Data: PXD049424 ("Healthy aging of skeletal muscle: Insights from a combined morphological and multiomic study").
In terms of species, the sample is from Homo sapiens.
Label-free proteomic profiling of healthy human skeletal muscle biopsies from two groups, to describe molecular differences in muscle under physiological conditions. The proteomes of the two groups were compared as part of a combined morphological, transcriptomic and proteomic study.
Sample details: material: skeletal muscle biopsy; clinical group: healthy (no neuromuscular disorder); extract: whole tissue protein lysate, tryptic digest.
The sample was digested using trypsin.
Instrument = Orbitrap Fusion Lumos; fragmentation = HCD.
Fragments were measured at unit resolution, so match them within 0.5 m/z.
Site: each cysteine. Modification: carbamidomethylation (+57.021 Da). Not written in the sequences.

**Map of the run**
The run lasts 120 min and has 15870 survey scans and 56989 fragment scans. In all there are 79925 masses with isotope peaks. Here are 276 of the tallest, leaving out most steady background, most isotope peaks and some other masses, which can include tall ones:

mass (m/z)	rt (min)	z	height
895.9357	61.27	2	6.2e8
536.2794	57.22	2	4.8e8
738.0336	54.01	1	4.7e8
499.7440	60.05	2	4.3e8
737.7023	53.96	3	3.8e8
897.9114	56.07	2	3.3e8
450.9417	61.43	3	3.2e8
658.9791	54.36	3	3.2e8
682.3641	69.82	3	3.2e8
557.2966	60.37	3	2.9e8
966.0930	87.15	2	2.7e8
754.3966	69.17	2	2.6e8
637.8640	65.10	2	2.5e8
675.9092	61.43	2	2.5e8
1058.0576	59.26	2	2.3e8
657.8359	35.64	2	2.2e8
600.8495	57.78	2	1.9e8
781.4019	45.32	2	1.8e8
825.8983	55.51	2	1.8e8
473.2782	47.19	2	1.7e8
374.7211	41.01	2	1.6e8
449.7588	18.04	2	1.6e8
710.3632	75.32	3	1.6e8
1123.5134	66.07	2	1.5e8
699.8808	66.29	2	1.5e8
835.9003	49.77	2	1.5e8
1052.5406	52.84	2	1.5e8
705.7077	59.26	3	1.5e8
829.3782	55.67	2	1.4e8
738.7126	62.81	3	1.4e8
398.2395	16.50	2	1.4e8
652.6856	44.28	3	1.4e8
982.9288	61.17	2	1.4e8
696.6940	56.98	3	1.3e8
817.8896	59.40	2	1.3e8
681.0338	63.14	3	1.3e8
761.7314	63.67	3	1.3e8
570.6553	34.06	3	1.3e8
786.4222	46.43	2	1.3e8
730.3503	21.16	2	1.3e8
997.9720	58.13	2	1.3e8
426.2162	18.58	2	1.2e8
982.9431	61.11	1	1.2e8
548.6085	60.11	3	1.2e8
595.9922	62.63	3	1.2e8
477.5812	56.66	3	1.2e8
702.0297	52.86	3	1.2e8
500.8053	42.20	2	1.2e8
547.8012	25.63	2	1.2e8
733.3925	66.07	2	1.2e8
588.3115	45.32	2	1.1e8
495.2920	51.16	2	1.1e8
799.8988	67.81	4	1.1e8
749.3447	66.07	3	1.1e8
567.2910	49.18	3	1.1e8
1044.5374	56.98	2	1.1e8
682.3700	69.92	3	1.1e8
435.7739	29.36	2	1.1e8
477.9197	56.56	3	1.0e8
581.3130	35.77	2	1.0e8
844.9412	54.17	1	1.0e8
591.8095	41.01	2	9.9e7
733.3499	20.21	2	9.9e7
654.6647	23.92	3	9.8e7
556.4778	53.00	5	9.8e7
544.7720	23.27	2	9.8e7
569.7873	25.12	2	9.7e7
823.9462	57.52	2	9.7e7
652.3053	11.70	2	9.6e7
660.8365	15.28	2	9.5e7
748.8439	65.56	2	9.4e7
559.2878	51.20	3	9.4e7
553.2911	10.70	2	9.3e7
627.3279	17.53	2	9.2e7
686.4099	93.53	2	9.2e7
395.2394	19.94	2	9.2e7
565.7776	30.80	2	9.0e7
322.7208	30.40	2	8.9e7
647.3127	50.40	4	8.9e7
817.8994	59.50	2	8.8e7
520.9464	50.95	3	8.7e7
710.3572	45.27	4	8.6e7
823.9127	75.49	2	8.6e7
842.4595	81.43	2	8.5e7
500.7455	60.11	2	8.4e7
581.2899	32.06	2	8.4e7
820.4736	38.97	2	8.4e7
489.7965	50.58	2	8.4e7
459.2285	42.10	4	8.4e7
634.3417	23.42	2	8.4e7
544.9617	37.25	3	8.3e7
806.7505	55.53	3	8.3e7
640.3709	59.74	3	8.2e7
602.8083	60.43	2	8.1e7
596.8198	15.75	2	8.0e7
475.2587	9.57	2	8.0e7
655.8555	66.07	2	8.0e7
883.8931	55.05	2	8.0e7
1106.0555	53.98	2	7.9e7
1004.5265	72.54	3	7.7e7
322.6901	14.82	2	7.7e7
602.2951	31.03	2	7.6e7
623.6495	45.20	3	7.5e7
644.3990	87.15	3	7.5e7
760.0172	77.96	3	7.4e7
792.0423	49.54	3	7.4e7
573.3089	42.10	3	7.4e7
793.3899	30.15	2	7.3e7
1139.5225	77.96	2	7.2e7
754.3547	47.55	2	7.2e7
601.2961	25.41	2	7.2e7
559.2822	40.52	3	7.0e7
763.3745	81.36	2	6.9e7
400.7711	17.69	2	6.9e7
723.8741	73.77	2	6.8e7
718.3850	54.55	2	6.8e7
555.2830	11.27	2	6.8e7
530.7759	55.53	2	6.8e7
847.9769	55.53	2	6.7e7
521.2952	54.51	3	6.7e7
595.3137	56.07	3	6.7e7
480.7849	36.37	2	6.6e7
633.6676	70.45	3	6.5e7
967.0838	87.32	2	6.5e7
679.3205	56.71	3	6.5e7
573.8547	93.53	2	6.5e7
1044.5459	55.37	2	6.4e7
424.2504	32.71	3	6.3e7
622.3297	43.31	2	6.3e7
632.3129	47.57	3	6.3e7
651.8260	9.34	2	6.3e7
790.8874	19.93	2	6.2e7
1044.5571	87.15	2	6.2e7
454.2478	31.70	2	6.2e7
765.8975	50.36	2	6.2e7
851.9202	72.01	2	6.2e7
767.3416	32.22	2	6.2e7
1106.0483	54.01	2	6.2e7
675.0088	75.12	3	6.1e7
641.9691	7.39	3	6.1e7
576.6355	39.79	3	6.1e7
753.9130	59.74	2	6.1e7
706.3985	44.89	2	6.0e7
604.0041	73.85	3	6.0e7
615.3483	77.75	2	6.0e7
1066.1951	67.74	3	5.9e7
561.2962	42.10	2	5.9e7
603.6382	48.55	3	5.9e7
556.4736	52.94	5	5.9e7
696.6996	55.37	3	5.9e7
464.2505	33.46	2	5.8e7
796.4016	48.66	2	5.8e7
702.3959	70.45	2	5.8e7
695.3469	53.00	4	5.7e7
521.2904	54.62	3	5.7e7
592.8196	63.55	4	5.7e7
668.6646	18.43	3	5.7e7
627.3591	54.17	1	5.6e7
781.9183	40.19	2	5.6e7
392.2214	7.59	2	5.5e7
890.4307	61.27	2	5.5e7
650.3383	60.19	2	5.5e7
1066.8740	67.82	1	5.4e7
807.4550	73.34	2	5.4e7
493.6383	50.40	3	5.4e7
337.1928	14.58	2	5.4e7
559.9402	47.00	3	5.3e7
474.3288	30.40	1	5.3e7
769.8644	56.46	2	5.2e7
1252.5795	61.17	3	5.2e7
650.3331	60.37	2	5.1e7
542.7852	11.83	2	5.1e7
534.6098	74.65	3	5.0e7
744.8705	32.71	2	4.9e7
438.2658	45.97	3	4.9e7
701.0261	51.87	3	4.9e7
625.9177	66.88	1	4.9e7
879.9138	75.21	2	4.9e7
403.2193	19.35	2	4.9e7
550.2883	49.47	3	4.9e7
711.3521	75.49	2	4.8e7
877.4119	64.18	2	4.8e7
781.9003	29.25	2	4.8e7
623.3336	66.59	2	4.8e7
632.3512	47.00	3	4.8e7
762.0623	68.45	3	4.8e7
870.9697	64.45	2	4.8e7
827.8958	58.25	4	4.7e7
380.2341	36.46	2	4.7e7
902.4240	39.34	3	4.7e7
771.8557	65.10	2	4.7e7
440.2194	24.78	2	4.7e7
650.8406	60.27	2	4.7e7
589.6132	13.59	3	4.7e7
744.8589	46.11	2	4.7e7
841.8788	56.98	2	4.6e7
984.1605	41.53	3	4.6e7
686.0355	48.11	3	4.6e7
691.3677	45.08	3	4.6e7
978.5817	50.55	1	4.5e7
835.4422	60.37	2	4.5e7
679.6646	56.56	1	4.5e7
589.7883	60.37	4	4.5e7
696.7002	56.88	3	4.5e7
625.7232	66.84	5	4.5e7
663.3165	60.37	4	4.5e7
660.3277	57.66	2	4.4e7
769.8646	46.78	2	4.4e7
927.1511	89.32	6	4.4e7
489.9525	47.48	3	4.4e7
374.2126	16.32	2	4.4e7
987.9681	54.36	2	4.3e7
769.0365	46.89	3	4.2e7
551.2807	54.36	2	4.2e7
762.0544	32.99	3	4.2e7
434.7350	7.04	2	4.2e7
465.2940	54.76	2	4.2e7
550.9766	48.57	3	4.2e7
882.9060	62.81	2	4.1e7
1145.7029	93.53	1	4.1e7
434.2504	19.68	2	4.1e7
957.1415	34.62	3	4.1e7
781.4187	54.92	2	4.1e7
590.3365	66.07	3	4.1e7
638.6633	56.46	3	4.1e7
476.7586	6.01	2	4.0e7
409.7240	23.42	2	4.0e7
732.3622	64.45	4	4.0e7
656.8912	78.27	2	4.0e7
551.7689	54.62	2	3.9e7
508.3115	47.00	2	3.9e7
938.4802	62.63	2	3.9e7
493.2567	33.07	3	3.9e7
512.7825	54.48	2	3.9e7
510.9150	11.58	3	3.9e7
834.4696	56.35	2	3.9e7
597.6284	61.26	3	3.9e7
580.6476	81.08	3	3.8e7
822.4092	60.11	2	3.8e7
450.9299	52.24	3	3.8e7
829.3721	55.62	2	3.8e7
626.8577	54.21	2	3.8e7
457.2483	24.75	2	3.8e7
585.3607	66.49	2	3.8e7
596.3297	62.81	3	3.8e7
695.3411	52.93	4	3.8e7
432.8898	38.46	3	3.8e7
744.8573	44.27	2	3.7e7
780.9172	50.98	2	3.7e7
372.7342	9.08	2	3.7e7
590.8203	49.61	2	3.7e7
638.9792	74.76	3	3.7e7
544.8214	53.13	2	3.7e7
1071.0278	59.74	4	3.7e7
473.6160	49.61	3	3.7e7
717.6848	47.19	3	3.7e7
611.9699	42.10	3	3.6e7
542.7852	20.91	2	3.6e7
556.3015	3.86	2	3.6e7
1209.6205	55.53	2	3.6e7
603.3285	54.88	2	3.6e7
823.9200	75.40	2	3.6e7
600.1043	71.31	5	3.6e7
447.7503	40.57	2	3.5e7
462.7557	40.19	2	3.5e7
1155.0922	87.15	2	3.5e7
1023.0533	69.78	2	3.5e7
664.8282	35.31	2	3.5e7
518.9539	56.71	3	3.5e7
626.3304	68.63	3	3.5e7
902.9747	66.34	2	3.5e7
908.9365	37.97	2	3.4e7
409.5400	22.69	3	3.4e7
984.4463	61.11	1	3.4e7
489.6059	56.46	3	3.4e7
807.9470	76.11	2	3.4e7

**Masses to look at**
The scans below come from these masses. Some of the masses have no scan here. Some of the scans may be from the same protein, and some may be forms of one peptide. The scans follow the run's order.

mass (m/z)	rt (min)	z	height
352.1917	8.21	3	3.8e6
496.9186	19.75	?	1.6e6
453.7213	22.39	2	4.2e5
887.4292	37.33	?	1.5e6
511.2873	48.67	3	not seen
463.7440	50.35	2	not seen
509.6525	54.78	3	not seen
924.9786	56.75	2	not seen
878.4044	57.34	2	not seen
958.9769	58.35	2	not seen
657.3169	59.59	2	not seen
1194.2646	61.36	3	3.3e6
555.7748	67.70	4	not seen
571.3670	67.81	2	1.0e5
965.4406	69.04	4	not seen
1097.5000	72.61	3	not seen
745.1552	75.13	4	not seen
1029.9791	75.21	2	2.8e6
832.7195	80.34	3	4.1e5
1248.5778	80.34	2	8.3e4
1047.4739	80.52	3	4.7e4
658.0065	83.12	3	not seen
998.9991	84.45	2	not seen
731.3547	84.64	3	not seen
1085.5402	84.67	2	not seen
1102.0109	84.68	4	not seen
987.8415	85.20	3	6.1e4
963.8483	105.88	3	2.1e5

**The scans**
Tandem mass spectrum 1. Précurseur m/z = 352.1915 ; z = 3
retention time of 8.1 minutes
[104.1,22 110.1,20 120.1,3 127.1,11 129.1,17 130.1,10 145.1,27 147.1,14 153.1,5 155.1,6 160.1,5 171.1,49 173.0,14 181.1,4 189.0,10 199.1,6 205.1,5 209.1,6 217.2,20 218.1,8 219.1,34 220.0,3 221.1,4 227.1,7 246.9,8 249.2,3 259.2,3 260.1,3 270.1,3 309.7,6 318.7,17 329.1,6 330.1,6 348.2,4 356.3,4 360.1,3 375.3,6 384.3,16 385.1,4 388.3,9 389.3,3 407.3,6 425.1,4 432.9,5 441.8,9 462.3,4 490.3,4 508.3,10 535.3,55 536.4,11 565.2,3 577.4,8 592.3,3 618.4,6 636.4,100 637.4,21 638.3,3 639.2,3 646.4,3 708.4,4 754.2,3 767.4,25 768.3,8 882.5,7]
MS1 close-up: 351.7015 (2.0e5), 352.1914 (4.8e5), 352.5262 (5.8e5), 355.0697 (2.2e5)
Assignments: 490.3 (y_4), 110.1 (b_2 2+), 636.4 (b_6), 318.7 (b_6 2+), 767.4 (b_7), 384.3 (b_7 2+), 219.1 (b_2 or b_4 2+), 104.1 (immonium M), 120.1 (immonium F), 637.4 (b_6 iso1), 768.3 (b_7 iso1)
Match: SMAFKAMLR
P(correct): 0.40
Other candidates: AVEYNALFK (confidence 0.10)
The fragments do not clearly separate these candidates.

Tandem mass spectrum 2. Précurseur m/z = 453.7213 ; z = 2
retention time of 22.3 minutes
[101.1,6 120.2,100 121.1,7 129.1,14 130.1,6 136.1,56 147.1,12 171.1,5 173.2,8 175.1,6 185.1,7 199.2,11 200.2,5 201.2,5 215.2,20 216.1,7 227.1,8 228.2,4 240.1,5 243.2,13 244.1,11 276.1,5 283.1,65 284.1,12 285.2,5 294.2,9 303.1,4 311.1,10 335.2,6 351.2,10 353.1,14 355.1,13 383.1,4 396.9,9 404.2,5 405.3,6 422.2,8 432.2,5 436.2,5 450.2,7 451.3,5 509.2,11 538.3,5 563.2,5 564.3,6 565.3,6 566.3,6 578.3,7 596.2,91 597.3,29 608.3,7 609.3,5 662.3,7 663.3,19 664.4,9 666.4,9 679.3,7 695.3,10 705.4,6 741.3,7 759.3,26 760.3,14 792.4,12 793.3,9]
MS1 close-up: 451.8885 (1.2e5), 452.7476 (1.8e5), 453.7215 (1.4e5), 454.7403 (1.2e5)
Assignments: 147.1 (y_1), 294.2 (y_2), 351.2 (y_3), 509.2 (y_5), 596.2 (y_6), 759.3 (y_7), 311.1 (b_2), 129.1 (y_1-H2O), 276.1 (y_2-H2O), 578.3 (y_6-H2O), 741.3 (y_7-H2O), 283.1 (a_2), 136.1 (immonium Y), 597.3 (y_6 iso1)
Match: FYSGTGFK
P(correct): 0.95

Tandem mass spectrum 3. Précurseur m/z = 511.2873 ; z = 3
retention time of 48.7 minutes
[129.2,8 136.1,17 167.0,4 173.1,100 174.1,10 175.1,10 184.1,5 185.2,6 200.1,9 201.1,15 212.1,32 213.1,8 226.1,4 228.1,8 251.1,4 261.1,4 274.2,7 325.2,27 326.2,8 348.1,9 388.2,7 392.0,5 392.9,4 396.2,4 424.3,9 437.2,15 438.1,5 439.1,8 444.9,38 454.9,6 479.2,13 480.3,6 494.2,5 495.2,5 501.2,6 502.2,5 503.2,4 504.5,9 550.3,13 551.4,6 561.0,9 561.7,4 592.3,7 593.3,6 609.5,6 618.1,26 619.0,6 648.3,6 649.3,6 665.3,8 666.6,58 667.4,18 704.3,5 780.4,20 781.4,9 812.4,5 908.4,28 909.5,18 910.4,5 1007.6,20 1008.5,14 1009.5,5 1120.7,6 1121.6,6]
Assignments: 175.1 (y_1), 274.2 (y_2), 437.2 (y_3), 550.3 (y_4), 665.3 (y_5), 780.4 (y_6), 908.4 (y_7), 454.9 (y_7 2+), 1007.6 (y_8), 504.5 (y_8 2+), 1120.7 (y_9), 561.0 (y_9 2+), 618.1 (y_10 2+), 666.6 (y_11 2+), 444.9 (y_11 3+), 201.1 (b_2), 648.3 (y_5-NH3), 495.2 (y_8-H2O 2+), 173.1 (a_2), 136.1 (immonium Y), 438.1 (y_3 iso1), 551.4 (y_4 iso1), 781.4 (y_6 iso1), 909.5 (y_7 iso1), 1008.5 (y_8 iso1)
Match: SIPNIVKDDLYVR
P(correct): 0.99

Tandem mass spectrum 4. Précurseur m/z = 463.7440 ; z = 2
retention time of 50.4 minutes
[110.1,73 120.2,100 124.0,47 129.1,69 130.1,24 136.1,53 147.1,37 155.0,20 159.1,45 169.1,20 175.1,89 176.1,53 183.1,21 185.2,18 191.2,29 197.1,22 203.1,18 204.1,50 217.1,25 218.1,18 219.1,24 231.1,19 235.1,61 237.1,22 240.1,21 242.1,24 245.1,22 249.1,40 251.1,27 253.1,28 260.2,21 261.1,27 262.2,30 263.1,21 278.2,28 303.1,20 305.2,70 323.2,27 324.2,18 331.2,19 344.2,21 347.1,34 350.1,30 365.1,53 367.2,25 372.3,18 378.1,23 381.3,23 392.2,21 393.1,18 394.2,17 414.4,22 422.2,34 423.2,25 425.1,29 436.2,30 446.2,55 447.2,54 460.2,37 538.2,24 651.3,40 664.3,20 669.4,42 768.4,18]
Assignments: 147.1 (y_1), 278.2 (y_2), 425.1 (y_3), 538.2 (y_4), 669.4 (y_5), 768.4 (y_6), 159.1 (b_2), 129.1 (y_1-H2O), 260.2 (y_2-H2O), 240.1 (b_3-H2O), 120.2 (immonium F)
Match: ASVMLFMK
P(correct): 0.90

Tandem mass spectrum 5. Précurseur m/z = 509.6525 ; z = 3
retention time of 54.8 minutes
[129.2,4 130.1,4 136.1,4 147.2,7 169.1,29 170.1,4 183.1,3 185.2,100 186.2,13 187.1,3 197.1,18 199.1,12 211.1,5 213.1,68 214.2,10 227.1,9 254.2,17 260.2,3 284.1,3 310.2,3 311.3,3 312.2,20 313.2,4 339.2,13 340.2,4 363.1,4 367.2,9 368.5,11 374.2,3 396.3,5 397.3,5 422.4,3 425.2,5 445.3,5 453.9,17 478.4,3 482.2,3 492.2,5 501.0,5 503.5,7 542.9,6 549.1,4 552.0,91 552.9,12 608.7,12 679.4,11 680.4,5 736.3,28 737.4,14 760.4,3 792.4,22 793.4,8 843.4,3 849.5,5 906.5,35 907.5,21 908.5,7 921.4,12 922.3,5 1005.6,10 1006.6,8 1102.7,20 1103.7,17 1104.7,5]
Assignments: 147.2 (y_1), 260.2 (y_2), 374.2 (y_3), 445.3 (y_4), 679.4 (y_6), 736.3 (y_7), 849.5 (y_8), 906.5 (y_9), 453.9 (y_9 2+), 1005.6 (y_10), 1102.7 (y_11), 552.0 (y_11 2+), 608.7 (y_12 2+), 213.1 (b_2), 312.2 (b_3), 396.3 (b_8 2+), 185.2 (a_2), 397.3 (a_4), 368.5 (y_11 3+ or y_7 2+), 680.4 (y_6 iso1), 737.4 (y_7 iso1), 907.5 (y_9 iso1), 1006.6 (y_10 iso1), 1103.7 (y_11 iso1)
Match: VIVIPVGIGPHANLK
P(correct): 0.99

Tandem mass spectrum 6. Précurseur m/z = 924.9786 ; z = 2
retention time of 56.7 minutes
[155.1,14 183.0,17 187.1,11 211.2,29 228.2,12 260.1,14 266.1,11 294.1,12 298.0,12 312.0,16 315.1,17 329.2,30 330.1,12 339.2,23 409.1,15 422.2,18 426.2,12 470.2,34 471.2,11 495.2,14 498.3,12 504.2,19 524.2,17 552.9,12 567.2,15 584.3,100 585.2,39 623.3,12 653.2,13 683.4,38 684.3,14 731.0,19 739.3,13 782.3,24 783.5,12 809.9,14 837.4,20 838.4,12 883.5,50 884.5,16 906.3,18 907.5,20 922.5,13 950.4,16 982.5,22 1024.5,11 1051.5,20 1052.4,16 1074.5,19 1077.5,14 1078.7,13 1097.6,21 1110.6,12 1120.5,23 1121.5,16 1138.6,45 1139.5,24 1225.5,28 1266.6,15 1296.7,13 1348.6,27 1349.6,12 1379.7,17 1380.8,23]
Assignments: 260.1 (y_2), 470.2 (y_4), 1110.6 (y_10), 1225.5 (y_11), 266.1 (b_3), 422.2 (b_5), 739.3 (b_8), 1138.6 (b_12), 1266.6 (b_13), 1379.7 (b_14), 906.3 (b_10-H2O), 1120.5 (b_12-H2O), 907.5 (y_8-H2O or b_10-NH3), 471.2 (y_4 iso1), 1121.5 (b_12-H2O iso1), 1139.5 (b_12 iso1)
Match: HGAGVAMDGQDVQLPLLK
P(correct): 0.90

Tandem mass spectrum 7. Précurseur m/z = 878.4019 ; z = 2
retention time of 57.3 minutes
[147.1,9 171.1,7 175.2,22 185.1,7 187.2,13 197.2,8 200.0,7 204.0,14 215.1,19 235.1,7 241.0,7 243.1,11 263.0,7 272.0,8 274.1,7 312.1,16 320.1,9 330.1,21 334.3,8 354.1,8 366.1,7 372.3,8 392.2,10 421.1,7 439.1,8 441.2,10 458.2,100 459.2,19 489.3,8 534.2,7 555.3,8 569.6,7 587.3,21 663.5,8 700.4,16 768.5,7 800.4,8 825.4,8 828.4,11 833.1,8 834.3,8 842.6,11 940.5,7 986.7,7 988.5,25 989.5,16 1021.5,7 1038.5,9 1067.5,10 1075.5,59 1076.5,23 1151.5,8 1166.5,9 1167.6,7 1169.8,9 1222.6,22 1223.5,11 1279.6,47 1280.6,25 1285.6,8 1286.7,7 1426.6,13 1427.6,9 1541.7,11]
Assignments: 175.2 (y_1), 458.2 (y_4), 587.3 (y_5), 700.4 (y_6), 828.4 (y_7), 988.5 (y_8), 1075.5 (y_9), 1222.6 (y_10), 1279.6 (y_11), 1426.6 (y_12), 1541.7 (y_13), 215.1 (b_2), 330.1 (b_3), 534.2 (b_5), 768.5 (b_7), 441.2 (y_4-NH3), 197.2 (b_2-H2O), 312.1 (b_3-H2O), 1038.5 (b_9-H2O), 1151.5 (b_10-H2O), 187.2 (a_2), 989.5 (y_8 iso1), 1076.5 (y_9 iso1), 1223.5 (y_10 iso1), 1280.6 (y_11 iso1), 1427.6 (y_12 iso1)
Match: LTDFGFSCQLEPGER
P(correct): 0.99

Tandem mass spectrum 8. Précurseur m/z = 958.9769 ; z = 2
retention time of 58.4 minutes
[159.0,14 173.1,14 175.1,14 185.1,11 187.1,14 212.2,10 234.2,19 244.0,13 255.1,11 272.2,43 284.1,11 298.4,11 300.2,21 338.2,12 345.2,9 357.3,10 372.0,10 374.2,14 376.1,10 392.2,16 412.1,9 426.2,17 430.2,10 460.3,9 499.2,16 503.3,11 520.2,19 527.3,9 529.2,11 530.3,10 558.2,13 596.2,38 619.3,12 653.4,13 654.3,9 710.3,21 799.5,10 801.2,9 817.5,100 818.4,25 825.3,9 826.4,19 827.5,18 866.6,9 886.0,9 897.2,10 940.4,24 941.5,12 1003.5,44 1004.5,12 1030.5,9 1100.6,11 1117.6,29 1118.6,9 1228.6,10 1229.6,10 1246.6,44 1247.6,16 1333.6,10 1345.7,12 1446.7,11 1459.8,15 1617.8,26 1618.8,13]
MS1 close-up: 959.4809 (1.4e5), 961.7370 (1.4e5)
Assignments: 234.2 (y_2), 392.2 (y_4), 520.2 (y_5), 619.3 (y_6), 817.5 (y_8), 1003.5 (y_9), 1117.6 (y_10), 1246.6 (y_11), 1345.7 (y_12), 1459.8 (y_13), 1617.8 (y_15), 300.2 (b_2), 357.3 (b_3), 1100.6 (b_9), 374.2 (y_4-H2O), 503.3 (y_5-NH3), 799.5 (y_8-H2O), 1228.6 (y_11-H2O), 653.4 (b_6-H2O), 272.2 (a_2), 430.2 (a_4), 159.0 (immonium W), 818.4 (y_8 iso1), 1004.5 (y_9 iso1), 1118.6 (y_10 iso1), 1247.6 (y_11 iso1), 1618.8 (y_15 iso1)
Match: IWGTNVENWPTVQGTSK
P(correct): 0.99

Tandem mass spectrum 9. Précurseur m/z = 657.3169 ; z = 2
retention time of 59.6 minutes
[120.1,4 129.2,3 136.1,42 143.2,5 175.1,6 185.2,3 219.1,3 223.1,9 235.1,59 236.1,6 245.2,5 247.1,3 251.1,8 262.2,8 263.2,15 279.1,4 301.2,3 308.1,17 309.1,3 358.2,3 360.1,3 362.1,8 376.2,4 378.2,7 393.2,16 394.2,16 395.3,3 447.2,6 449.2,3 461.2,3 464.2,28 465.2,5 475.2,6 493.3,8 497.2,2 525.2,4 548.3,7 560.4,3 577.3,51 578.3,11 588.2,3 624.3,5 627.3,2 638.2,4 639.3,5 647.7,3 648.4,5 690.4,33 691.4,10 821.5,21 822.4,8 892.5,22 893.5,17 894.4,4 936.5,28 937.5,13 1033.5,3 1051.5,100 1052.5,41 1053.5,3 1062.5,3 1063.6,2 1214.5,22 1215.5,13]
Assignments: 175.1 (y_1), 262.2 (y_2), 393.2 (y_3), 464.2 (y_4), 577.3 (y_5), 690.4 (y_6), 821.5 (y_7), 936.5 (y_8), 1051.5 (y_9), 1214.5 (y_10), 263.2 (b_2), 378.2 (b_3), 493.3 (b_4), 624.3 (b_5), 376.2 (y_3-NH3), 447.2 (y_4-NH3), 560.4 (y_5-NH3), 1033.5 (y_9-H2O), 360.1 (b_3-H2O), 475.2 (b_4-H2O), 235.1 (a_2), 648.4 (precursor-H2O 2+), 136.1 (immonium Y), 578.3 (y_5 iso1), 691.4 (y_6 iso1), 822.4 (y_7 iso1), 937.5 (y_8 iso1), 1215.5 (y_10 iso1)
Match: VYDDMILAMSR
P(correct): 0.99

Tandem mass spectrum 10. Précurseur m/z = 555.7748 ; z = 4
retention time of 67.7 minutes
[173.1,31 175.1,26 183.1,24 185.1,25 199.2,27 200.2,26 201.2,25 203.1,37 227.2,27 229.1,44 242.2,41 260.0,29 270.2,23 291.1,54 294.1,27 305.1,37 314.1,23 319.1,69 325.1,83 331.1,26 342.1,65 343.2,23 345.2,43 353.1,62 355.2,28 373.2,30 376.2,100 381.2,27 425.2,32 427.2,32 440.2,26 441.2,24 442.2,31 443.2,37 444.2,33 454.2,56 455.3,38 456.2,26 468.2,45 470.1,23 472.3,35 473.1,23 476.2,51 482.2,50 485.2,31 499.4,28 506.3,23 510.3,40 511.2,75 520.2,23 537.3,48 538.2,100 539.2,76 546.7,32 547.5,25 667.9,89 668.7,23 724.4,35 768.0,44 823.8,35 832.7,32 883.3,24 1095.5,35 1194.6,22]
Assignments: 294.1 (y_2), 454.2 (y_3), 667.9 (y_10 2+), 724.4 (y_11 2+), 768.0 (y_12 2+), 832.7 (y_13 2+), 331.1 (b_4), 472.3 (b_10 2+)
Match: GAAMIIESLGLCYHLHCFK
P(correct): 0.99

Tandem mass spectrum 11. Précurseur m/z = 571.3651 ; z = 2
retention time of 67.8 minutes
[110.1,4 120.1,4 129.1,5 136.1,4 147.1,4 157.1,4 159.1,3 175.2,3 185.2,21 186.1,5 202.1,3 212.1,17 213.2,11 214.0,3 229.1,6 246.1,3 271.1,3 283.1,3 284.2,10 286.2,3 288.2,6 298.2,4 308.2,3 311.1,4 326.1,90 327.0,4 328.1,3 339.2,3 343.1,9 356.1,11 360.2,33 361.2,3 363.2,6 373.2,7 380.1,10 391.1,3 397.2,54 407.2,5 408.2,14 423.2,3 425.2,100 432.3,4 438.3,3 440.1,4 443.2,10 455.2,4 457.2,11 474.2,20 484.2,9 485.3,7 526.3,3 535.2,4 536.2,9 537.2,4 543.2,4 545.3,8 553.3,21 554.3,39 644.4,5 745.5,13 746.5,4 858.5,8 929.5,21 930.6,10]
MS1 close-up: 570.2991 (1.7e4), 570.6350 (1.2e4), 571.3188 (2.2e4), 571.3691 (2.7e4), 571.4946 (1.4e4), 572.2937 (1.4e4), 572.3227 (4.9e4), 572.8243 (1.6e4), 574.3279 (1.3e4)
Assignments: 175.2 (y_1), 361.2 (y_3), 432.3 (y_4), 545.3 (y_5), 644.4 (y_6), 745.5 (y_7), 373.2 (y_7 2+), 858.5 (y_8), 929.5 (y_9), 213.2 (b_2), 284.2 (b_3), 397.2 (b_4), 157.1 (y_1-H2O), 343.1 (y_3-H2O), 185.2 (a_2), 746.5 (y_7 iso1), 930.6 (y_9 iso1)
Match: VIALTVLASVR
P(correct): 0.90

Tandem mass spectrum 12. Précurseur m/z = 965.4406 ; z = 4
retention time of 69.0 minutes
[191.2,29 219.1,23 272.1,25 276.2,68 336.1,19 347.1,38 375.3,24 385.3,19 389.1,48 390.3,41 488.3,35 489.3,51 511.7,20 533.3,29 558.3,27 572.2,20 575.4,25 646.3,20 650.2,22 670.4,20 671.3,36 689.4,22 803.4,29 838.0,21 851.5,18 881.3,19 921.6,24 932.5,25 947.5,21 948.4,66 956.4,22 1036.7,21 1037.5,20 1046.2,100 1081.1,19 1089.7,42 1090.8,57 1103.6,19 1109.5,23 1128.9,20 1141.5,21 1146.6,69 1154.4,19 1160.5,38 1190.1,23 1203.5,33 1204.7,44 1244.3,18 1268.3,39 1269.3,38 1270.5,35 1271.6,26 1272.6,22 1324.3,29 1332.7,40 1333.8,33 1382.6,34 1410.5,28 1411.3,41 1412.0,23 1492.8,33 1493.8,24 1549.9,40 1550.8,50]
Assignments: 881.3 (y_8), 1141.5 (y_10), 1046.2 (y_18 2+), 1089.7 (y_19 2+), 1203.5 (y_21 2+), 1268.3 (y_22 2+), 1332.7 (y_23 2+), 1410.5 (y_25 2+), 1549.9 (y_27 2+), 219.1 (b_2), 276.2 (b_3), 646.3 (b_7), 932.5 (b_18 2+), 191.2 (a_2), 375.3 (y_3 or b_4), 533.3 (y_5 or b_6)
Match: AFGVSAILDYGVEEDLSPEEAEHKEMESCTSAAER picked at isotope +2
P(correct): 0.99

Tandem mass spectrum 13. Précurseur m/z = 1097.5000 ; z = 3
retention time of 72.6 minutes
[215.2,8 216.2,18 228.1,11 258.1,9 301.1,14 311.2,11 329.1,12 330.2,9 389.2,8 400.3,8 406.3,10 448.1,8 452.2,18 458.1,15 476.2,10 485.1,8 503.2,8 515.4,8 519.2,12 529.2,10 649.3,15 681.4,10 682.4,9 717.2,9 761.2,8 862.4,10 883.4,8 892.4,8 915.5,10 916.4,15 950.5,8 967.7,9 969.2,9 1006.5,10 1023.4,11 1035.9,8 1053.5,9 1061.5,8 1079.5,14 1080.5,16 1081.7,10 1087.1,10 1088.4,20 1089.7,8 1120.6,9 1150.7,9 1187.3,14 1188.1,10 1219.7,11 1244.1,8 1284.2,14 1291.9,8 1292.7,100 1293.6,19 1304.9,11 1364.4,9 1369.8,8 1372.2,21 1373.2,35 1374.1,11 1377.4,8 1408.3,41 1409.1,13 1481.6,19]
Assignments: 406.3 (y_3), 649.3 (y_6), 892.4 (y_8), 1120.6 (y_10), 1219.7 (y_11), 1087.1 (y_18 2+), 1187.3 (y_20 2+), 1244.1 (y_21 2+), 1372.2 (y_23 2+), 1481.6 (y_25 2+), 216.2 (b_3), 329.1 (b_4), 476.2 (b_5), 1035.9 (b_18 2+), 258.1 (y_2-NH3), 311.2 (b_4-H2O), 301.1 (a_4), 519.2 (a_6)
Match: TGGLFACPLSLEETDCYRVDIDQGADMQK picked at isotope +1
P(correct): 0.65
Other candidates: TGGLFACPLSLEETDCYRVDIDQ[Deamidated]GADMQK (confidence 0.15)

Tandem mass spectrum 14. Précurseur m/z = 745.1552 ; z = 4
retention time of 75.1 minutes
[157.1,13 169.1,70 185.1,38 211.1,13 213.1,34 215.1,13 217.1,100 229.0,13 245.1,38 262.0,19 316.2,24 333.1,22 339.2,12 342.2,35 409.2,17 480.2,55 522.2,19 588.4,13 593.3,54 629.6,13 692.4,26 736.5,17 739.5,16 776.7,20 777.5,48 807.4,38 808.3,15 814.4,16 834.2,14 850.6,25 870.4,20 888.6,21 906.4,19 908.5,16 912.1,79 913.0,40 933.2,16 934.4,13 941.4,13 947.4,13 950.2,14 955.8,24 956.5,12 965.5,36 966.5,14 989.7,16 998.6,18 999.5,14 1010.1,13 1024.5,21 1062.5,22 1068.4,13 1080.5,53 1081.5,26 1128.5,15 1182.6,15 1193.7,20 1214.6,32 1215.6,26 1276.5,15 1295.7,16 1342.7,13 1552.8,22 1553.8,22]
Assignments: 262.0 (y_2), 409.2 (y_3), 522.2 (y_4), 814.4 (y_6), 998.6 (y_8), 1214.6 (y_10), 1342.7 (y_11), 1552.8 (y_13), 989.7 (y_17 2+), 850.6 (y_22 3+), 912.1 (y_24 3+), 955.8 (y_25 3+), 245.1 (b_2), 316.2 (b_3), 1193.7 (b_11-H2O), 1295.7 (b_12-NH3), 217.1 (a_2), 776.7 (y_13 2+ or b_21 3+), 999.5 (y_8 iso1), 1215.6 (y_10 iso1), 1553.8 (y_13 iso1)
Match: LMALSNEIKNPTIPLKSELAYEIFDK
P(correct): 0.99

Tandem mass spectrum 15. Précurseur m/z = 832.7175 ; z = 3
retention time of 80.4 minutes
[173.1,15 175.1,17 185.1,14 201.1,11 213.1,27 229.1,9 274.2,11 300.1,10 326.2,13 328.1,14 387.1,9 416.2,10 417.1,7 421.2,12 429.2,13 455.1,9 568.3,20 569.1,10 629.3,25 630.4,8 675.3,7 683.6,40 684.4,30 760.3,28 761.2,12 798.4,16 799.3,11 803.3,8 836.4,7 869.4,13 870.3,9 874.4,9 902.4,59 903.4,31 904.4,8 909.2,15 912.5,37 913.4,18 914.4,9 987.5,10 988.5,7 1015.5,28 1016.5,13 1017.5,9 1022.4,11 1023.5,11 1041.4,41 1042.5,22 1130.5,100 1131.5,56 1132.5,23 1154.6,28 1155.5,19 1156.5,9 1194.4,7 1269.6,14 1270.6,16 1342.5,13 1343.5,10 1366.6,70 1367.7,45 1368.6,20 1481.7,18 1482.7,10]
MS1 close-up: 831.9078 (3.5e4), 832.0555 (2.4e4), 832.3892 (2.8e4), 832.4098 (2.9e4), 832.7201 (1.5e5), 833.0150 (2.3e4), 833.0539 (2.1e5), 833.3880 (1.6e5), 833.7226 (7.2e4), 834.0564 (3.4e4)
Assignments: 175.1 (y_1), 274.2 (y_2), 421.2 (y_3), 568.3 (y_4), 798.4 (y_6), 912.5 (y_7), 1041.4 (y_8), 1154.6 (y_9), 1269.6 (y_10), 1366.6 (y_11), 1481.7 (y_12), 869.4 (y_15 2+), 387.1 (b_3), 629.3 (b_5), 760.3 (b_6), 416.2 (b_7 2+), 902.4 (b_8), 1015.5 (b_9), 1130.5 (b_10), 1342.5 (b_12), 1023.5 (y_8-H2O), 803.3 (a_7), 874.4 (a_8), 987.5 (a_9), 683.6 (y_11 2+ or y_5), 569.1 (y_4 iso1), 630.4 (b_5 iso1), 761.2 (b_6 iso1), 903.4 (b_8 iso1), 913.4 (y_7 iso1), 1016.5 (b_9 iso1), 1042.5 (y_8 iso1), 1131.5 (b_10 iso1), 1155.5 (y_9 iso1), 1343.5 (b_12 iso1), 1367.7 (y_11 iso1), 1482.7 (y_12 iso1)
Match: RDDLEMAALDPDLENDDFFVR
P(correct): 0.99

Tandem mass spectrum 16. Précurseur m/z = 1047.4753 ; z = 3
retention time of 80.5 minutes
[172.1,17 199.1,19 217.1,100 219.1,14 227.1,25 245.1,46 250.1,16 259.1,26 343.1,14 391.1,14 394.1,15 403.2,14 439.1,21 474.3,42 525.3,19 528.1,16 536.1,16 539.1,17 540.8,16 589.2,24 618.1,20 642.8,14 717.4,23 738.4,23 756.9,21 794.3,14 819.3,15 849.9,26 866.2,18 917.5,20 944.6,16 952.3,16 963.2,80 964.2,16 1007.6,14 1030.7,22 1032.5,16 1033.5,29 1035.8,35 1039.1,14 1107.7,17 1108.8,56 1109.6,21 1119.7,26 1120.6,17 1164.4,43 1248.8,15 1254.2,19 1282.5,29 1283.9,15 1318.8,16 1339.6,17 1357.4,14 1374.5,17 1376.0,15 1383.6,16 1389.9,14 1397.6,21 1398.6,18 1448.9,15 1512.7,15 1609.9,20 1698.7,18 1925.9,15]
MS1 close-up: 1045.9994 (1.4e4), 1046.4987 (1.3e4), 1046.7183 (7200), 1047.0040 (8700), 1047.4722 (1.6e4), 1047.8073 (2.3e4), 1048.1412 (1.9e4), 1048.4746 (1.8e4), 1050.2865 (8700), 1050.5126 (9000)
Assignments: 474.3 (y_4), 589.2 (y_5), 717.4 (y_6), 917.5 (y_8), 1032.5 (y_9), 1119.7 (y_10), 1282.5 (y_11), 1397.6 (y_12), 1512.7 (y_13), 756.9 (y_13 2+), 1698.7 (y_14), 849.9 (y_14 2+), 963.2 (y_16 2+), 1108.8 (y_19 2+), 1254.2 (y_21 2+), 1339.6 (y_23 2+), 1383.6 (y_24 2+), 1448.9 (y_25 2+), 245.1 (b_2), 343.1 (y_3-H2O), 227.1 (b_2-H2O), 217.1 (a_2), 1374.5 (y_24-NH3 2+ or y_24-H2O 2+), 1120.6 (y_10 iso1), 1398.6 (y_12 iso1)
Match: MIMSGNYQFGSPEWDDYSDTVKDLVSR
P(correct): 0.99

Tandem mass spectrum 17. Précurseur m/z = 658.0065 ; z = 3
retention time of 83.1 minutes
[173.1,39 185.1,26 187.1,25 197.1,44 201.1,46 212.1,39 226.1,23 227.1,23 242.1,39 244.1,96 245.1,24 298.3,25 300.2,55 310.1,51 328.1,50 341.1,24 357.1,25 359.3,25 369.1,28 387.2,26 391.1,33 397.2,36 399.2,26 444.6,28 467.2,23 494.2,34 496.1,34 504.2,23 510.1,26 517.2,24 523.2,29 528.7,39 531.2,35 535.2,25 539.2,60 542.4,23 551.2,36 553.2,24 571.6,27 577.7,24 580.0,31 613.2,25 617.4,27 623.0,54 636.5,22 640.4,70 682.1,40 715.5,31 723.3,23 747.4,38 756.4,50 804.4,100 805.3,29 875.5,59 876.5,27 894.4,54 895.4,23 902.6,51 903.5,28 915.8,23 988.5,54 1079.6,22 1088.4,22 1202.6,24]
Assignments: 244.1 (y_2), 747.4 (y_6), 894.4 (y_7), 1079.6 (y_9), 617.4 (y_11 2+), 723.3 (y_13 2+), 201.1 (b_2), 397.2 (b_4), 613.2 (b_12 2+), 226.1 (y_2-H2O), 227.1 (y_2-NH3), 173.1 (a_2), 504.2 (b_10 2+ or y_4), 895.4 (y_7 iso1)
Match: LSPVMPNPGNAFDQFLPK
P(correct): 0.99

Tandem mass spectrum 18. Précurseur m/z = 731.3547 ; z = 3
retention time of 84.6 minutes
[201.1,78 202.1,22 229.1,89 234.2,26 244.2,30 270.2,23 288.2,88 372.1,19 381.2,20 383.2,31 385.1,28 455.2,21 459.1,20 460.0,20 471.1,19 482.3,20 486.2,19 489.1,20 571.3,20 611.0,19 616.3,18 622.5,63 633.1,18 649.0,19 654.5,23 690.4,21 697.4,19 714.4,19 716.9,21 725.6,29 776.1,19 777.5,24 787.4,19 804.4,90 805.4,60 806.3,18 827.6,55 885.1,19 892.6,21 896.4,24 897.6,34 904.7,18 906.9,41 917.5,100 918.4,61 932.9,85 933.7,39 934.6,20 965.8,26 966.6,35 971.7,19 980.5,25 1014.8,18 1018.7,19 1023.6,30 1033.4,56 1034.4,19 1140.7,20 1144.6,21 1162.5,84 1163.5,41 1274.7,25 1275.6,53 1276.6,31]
Assignments: 234.2 (y_2), 381.2 (y_3), 482.3 (y_4), 805.4 (y_7), 918.4 (y_8), 1033.4 (y_9), 1162.5 (y_10), 1275.6 (y_11), 904.7 (y_16 2+), 1018.7 (y_18 2+), 270.2 (b_2), 385.1 (b_3), 690.4 (b_6), 804.4 (b_7), 917.5 (b_8), 1274.7 (b_11), 827.6 (b_14 2+), 906.9 (b_16 2+), 1023.6 (b_18 2+), 616.3 (b_5-NH3), 571.3 (b_10-H2O 2+), 897.6 (b_16-H2O 2+), 787.4 (b_7-NH3 or y_7-H2O), 725.6 (precursor-H2O 3+), 806.3 (y_7 iso1), 1034.4 (y_9 iso1), 1163.5 (y_10 iso1), 1276.6 (y_11 iso1)
Match: RLDFTGNLIEDIEDGTFSK with a sodium ion in place of a proton (+21.982 Da) (unlocalised)
P(correct): 0.90

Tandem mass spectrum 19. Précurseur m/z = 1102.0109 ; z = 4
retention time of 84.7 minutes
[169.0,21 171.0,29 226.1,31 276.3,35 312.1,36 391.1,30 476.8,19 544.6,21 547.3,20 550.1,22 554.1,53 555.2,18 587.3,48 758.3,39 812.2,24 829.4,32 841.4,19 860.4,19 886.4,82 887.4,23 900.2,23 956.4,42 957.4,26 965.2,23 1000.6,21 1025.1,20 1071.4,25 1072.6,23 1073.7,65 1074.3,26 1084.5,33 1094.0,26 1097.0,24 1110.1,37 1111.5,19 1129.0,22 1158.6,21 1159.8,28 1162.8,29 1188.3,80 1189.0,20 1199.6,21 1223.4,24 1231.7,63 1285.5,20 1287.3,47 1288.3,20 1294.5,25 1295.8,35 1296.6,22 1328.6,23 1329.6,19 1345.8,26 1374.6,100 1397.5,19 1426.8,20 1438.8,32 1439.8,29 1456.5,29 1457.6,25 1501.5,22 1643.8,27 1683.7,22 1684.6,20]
Assignments: 276.3 (y_2), 391.1 (y_3), 554.1 (y_4), 956.4 (y_7), 1071.4 (y_8), 1199.6 (y_9), 1328.6 (y_10), 1456.5 (y_11), 1683.7 (y_13), 1073.7 (y_17 2+), 1188.3 (y_20 2+), 1231.7 (y_21 2+), 1345.8 (y_23 2+), 1438.8 (y_25 2+), 171.0 (b_2), 758.3 (b_7), 886.4 (b_8), 1111.5 (b_10), 829.4 (b_16 2+), 1295.8 (b_26-H2O 2+ or y_22 2+), 555.2 (y_4 iso1), 887.4 (b_8 iso1), 957.4 (y_7 iso1), 1329.6 (y_10 iso1), 1684.6 (y_13 iso1)
Match: GLEPVDFQPQAGFAAEGVESGTAFSDINLQEKDWTDYDEK picked at isotope +1
P(correct): 0.65
Other candidates: GLEPVDFQPQAGFAAEGVESGTAFSDIN[Deamidated]LQEKDWTDYDEK (confidence 0.25); GLEPVDFQPQAGFAAEGVESGTAFSDINLQ[Deamidated]EKDWTDYDEK (confidence 0.10)
Either deamidation, or the instrument picked a heavier isotope.

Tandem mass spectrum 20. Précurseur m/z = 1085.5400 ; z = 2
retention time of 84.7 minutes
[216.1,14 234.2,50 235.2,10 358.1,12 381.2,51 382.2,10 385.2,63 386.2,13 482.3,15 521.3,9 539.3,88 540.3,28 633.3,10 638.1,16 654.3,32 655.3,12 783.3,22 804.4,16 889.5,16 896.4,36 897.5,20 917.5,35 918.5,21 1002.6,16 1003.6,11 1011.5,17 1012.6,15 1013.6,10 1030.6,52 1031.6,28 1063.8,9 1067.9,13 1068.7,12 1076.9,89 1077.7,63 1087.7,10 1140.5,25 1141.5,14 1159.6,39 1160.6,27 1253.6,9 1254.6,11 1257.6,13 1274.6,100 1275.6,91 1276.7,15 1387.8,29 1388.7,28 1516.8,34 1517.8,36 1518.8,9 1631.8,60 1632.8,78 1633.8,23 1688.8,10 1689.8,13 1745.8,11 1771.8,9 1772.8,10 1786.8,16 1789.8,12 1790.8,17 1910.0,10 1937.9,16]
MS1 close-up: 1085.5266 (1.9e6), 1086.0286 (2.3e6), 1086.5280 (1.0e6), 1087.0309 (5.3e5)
Against scan 18, this peptide measures about 21.98 Da lighter. Shared peaks include that scan's b_3, b_7, b_8, b_11, y_2, y_3 and y_4. Shifted by that mass: that scan's y_7 to 783.3, y_8 to 896.4, y_9 to 1011.5, y_10 to 1140.5, y_11 to 1253.6.
Assignments: 234.2 (y_2), 381.2 (y_3), 482.3 (y_4), 539.3 (y_5), 654.3 (y_6), 783.3 (y_7), 896.4 (y_8), 1011.5 (y_9), 1140.5 (y_10), 1253.6 (y_11), 385.2 (b_3), 633.3 (b_5), 804.4 (b_7), 917.5 (b_8), 1030.6 (b_9), 1159.6 (b_10), 1274.6 (b_11), 1387.8 (b_12), 1516.8 (b_13), 1631.8 (b_14), 1688.8 (b_15), 1789.8 (b_16), 216.1 (y_2-H2O), 521.3 (y_5-H2O), 1257.6 (b_11-NH3), 1771.8 (b_16-H2O), 889.5 (a_8), 1002.6 (a_9), 1076.9 (precursor-H2O 2+), 382.2 (y_3 iso1), 386.2 (b_3 iso1), 540.3 (y_5 iso1), 655.3 (y_6 iso1), 897.5 (y_8 iso1), 918.5 (b_8 iso1), 1031.6 (b_9 iso1), 1141.5 (y_10 iso1), 1160.6 (b_10 iso1), 1275.6 (b_11 iso1), 1388.7 (b_12 iso1), 1517.8 (b_13 iso1)
Match: RLDFTGNLIEDIEDGTFSK
P(correct): 0.99

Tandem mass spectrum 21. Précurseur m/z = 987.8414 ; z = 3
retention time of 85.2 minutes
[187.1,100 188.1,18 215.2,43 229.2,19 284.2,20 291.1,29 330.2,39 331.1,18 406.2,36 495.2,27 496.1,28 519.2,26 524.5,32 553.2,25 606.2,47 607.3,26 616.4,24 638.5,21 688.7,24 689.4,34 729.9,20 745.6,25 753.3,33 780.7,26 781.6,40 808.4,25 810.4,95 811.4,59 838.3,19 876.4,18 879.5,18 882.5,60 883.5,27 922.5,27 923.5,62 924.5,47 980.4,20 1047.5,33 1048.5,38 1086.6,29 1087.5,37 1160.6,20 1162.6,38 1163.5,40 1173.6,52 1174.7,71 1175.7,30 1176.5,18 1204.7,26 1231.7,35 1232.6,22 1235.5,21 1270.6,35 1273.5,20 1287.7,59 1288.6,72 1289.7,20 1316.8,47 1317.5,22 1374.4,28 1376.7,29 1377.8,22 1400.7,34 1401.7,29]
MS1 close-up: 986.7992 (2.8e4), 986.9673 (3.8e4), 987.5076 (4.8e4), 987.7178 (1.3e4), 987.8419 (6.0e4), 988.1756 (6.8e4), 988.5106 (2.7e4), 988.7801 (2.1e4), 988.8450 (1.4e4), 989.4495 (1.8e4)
Assignments: 291.1 (y_3), 406.2 (y_4), 519.2 (y_5), 606.2 (y_6), 753.3 (y_7), 810.4 (y_8), 923.5 (y_9), 1086.6 (y_10), 1173.6 (y_11), 1287.7 (y_12), 1400.7 (y_13), 1174.7 (y_23 2+), 215.2 (b_2), 330.2 (b_3), 882.5 (b_8), 1204.7 (b_12), 1376.7 (b_14), 688.7 (b_14 2+), 745.6 (b_15 2+), 780.7 (b_16 2+), 1270.6 (y_12-NH3), 187.1 (a_2), 811.4 (y_8 iso1), 883.5 (b_8 iso1), 924.5 (y_9 iso1), 1377.8 (b_14 iso1), 1401.7 (y_13 iso1)
Match: TLDPADRLPGPAGDLALNSYLGFSIDSGK picked at isotope +1
P(correct): 0.75
Other candidates: TLDPADRLPGPAGDLALN[Deamidated]SYLGFSIDSGK (confidence 0.15)
Either deamidation, or the instrument picked a heavier isotope.

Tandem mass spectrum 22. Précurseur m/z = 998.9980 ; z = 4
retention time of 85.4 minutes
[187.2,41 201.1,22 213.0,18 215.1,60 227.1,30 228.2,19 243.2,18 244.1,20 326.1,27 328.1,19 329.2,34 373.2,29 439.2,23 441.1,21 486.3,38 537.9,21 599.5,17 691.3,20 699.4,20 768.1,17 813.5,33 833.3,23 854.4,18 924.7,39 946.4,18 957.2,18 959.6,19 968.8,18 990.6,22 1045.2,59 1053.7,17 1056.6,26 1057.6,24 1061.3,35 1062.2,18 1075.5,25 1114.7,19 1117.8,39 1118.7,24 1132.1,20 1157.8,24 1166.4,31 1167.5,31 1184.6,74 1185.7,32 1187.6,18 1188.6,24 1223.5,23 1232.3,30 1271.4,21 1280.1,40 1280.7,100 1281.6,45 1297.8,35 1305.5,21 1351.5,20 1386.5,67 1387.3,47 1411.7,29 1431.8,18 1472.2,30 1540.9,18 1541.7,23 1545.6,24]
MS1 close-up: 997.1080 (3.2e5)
Assignments: 833.3 (y_7), 946.4 (y_8), 1075.5 (y_9), 1188.6 (y_10), 1431.8 (y_12), 968.8 (y_16 2+), 1061.3 (y_17 2+), 1117.8 (y_18 2+), 1232.3 (y_20 2+), 1280.7 (y_21 2+), 854.4 (y_21 3+), 1386.5 (y_23 2+), 1472.2 (y_25 2+), 1545.6 (y_26 2+), 1184.6 (y_30 3+), 215.1 (b_2), 329.2 (b_3), 187.2 (a_2)
Match: TLNLTCTVFGNPDPEVIWFKNDQDIQ[Deamidated]LSEHFSVK
P(correct): 0.30
Other candidates: TLNLTCTVFGNPDPEVIWFKNDQDIQLSEHFSVK picked at isotope +1 (confidence 0.25); TLNLTCTVFGNPDPEVIWFKN[Deamidated]DQDIQLSEHFSVK (confidence 0.20); TLNLTCTVFGNPDPEVIWFKNDQ[Deamidated]DIQLSEHFSVK (confidence 0.15)
Either deamidation, or the instrument picked a heavier isotope.

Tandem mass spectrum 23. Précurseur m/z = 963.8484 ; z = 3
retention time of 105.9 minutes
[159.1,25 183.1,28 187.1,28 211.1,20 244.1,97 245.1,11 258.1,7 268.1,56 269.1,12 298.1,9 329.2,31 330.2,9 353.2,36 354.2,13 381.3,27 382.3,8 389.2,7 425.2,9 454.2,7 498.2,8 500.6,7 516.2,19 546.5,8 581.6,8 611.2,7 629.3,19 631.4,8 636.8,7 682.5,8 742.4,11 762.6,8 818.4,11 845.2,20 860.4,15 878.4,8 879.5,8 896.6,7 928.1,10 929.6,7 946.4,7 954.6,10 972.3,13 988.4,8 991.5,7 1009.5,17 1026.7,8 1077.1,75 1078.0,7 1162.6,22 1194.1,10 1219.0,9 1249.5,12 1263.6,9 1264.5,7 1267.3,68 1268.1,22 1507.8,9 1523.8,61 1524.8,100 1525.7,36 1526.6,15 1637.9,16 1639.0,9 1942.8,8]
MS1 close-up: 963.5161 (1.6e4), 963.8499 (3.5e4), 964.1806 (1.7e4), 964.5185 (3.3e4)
Assignments: 389.2 (y_3), 879.5 (y_7), 1026.7 (y_8), 1524.8 (y_12), 1637.9 (y_13), 1942.8 (y_16), 972.3 (y_16 2+), 1077.1 (y_18 2+), 1219.0 (y_21 2+), 1267.3 (y_22 2+), 845.2 (y_22 3+), 187.1 (b_2), 244.1 (b_3), 454.2 (b_5), 258.1 (y_2-H2O), 1009.5 (y_8-NH3), 1507.8 (y_12-NH3), 929.6 (b_10-H2O), 159.1 (a_2), 329.2 (a_4), 1525.7 (y_12 iso1), 1639.0 (y_13 iso1)
Match: SVGLPIGLPLSSMIPYTHFDVQ[Deamidated]FLEK
P(correct): 0.40

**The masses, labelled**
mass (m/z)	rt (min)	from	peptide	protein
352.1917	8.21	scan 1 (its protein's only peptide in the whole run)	SMAFKAMLR (only a guess)	ABCB4, if the peptide is right (rests on one peptide)
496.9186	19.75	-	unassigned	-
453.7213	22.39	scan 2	FYSGTGFK	ATP6V0A1
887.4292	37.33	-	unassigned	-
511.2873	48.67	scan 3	SIPNIVKDDLYVR	LMO7
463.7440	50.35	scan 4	ASVMLFMK	GLRX3
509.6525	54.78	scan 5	VIVIPVGIGPHANLK	VWF
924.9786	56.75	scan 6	HGAGVAMDGQDVQLPLLK	VWF
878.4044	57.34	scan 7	LTDFGFSCQLEPGER	PHKG1
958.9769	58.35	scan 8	IWGTNVENWPTVQGTSK	LMO7
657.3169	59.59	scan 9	VYDDMILAMSR	MYOM2
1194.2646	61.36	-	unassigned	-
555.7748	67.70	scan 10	GAAMIIESLGLCYHLHCFK	LMO7
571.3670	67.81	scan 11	VIALTVLASVR	PHKG1
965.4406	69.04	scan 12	AFGVSAILDYGVEEDLSPEEAEHKEMESCTSAAER picked at isotope +2	PRODH
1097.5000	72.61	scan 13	TGGLFACPLSLEETDCYRVDIDQGADMQK picked at isotope +1 (uncertain)	ITGA7, if the peptide is right
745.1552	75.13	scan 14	LMALSNEIKNPTIPLKSELAYEIFDK	MYOM2
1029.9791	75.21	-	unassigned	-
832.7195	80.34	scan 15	RDDLEMAALDPDLENDDFFVR	LMO7
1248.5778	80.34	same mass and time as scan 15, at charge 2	RDDLEMAALDPDLENDDFFVR	LMO7
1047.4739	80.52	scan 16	MIMSGNYQFGSPEWDDYSDTVKDLVSR	PHKG1
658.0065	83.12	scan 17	LSPVMPNPGNAFDQFLPK	LMO7
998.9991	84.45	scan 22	TLNLTCTVFGNPDPEVIWFKNDQDIQ[Deamidated]LSEHFSVK (uncertain)	MYOM2
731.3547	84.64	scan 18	RLDFTGNLIEDIEDGTFSK with a sodium ion in place of a proton (+21.982 Da); the site is not settled	OGN
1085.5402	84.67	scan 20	RLDFTGNLIEDIEDGTFSK	OGN
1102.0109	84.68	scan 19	GLEPVDFQPQAGFAAEGVESGTAFSDINLQEKDWTDYDEK picked at isotope +1 (uncertain)	CZIB
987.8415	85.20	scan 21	TLDPADRLPGPAGDLALNSYLGFSIDSGK picked at isotope +1 (uncertain)	ITGA7
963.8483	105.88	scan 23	SVGLPIGLPLSSMIPYTHFDVQ[Deamidated]FLEK (only a guess)	MYOM2, if the peptide is right

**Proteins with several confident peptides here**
- Scans 3, 8, 10, 15 and 17: 5 peptides of LIM domain only protein 7 (LMO7, Q8WWI1). These scans cover residues 362-378, 392-404, 406-423, 498-518 and 1624-1642 of its 1683 residues.
- Scans 5 and 6: 2 peptides of von Willebrand factor (VWF, P04275). These scans cover residues 460-477 and 1409-1423 of its 2813 residues.
- Scans 7, 11 and 16: 3 peptides of Phosphorylase b kinase gamma catalytic chain, skeletal muscle/heart isoform (PHKG1, Q16816). These scans cover residues 166-180, 241-267 and 307-317 of its 387 residues.
- Scans 9, 14 and 22: 3 peptides of Myomesin-2 (MYOM2, P54296). These scans cover residues 1004-1029, 1219-1229 and 1361-1394 of its 1465 residues. Scan 23 may belong here too.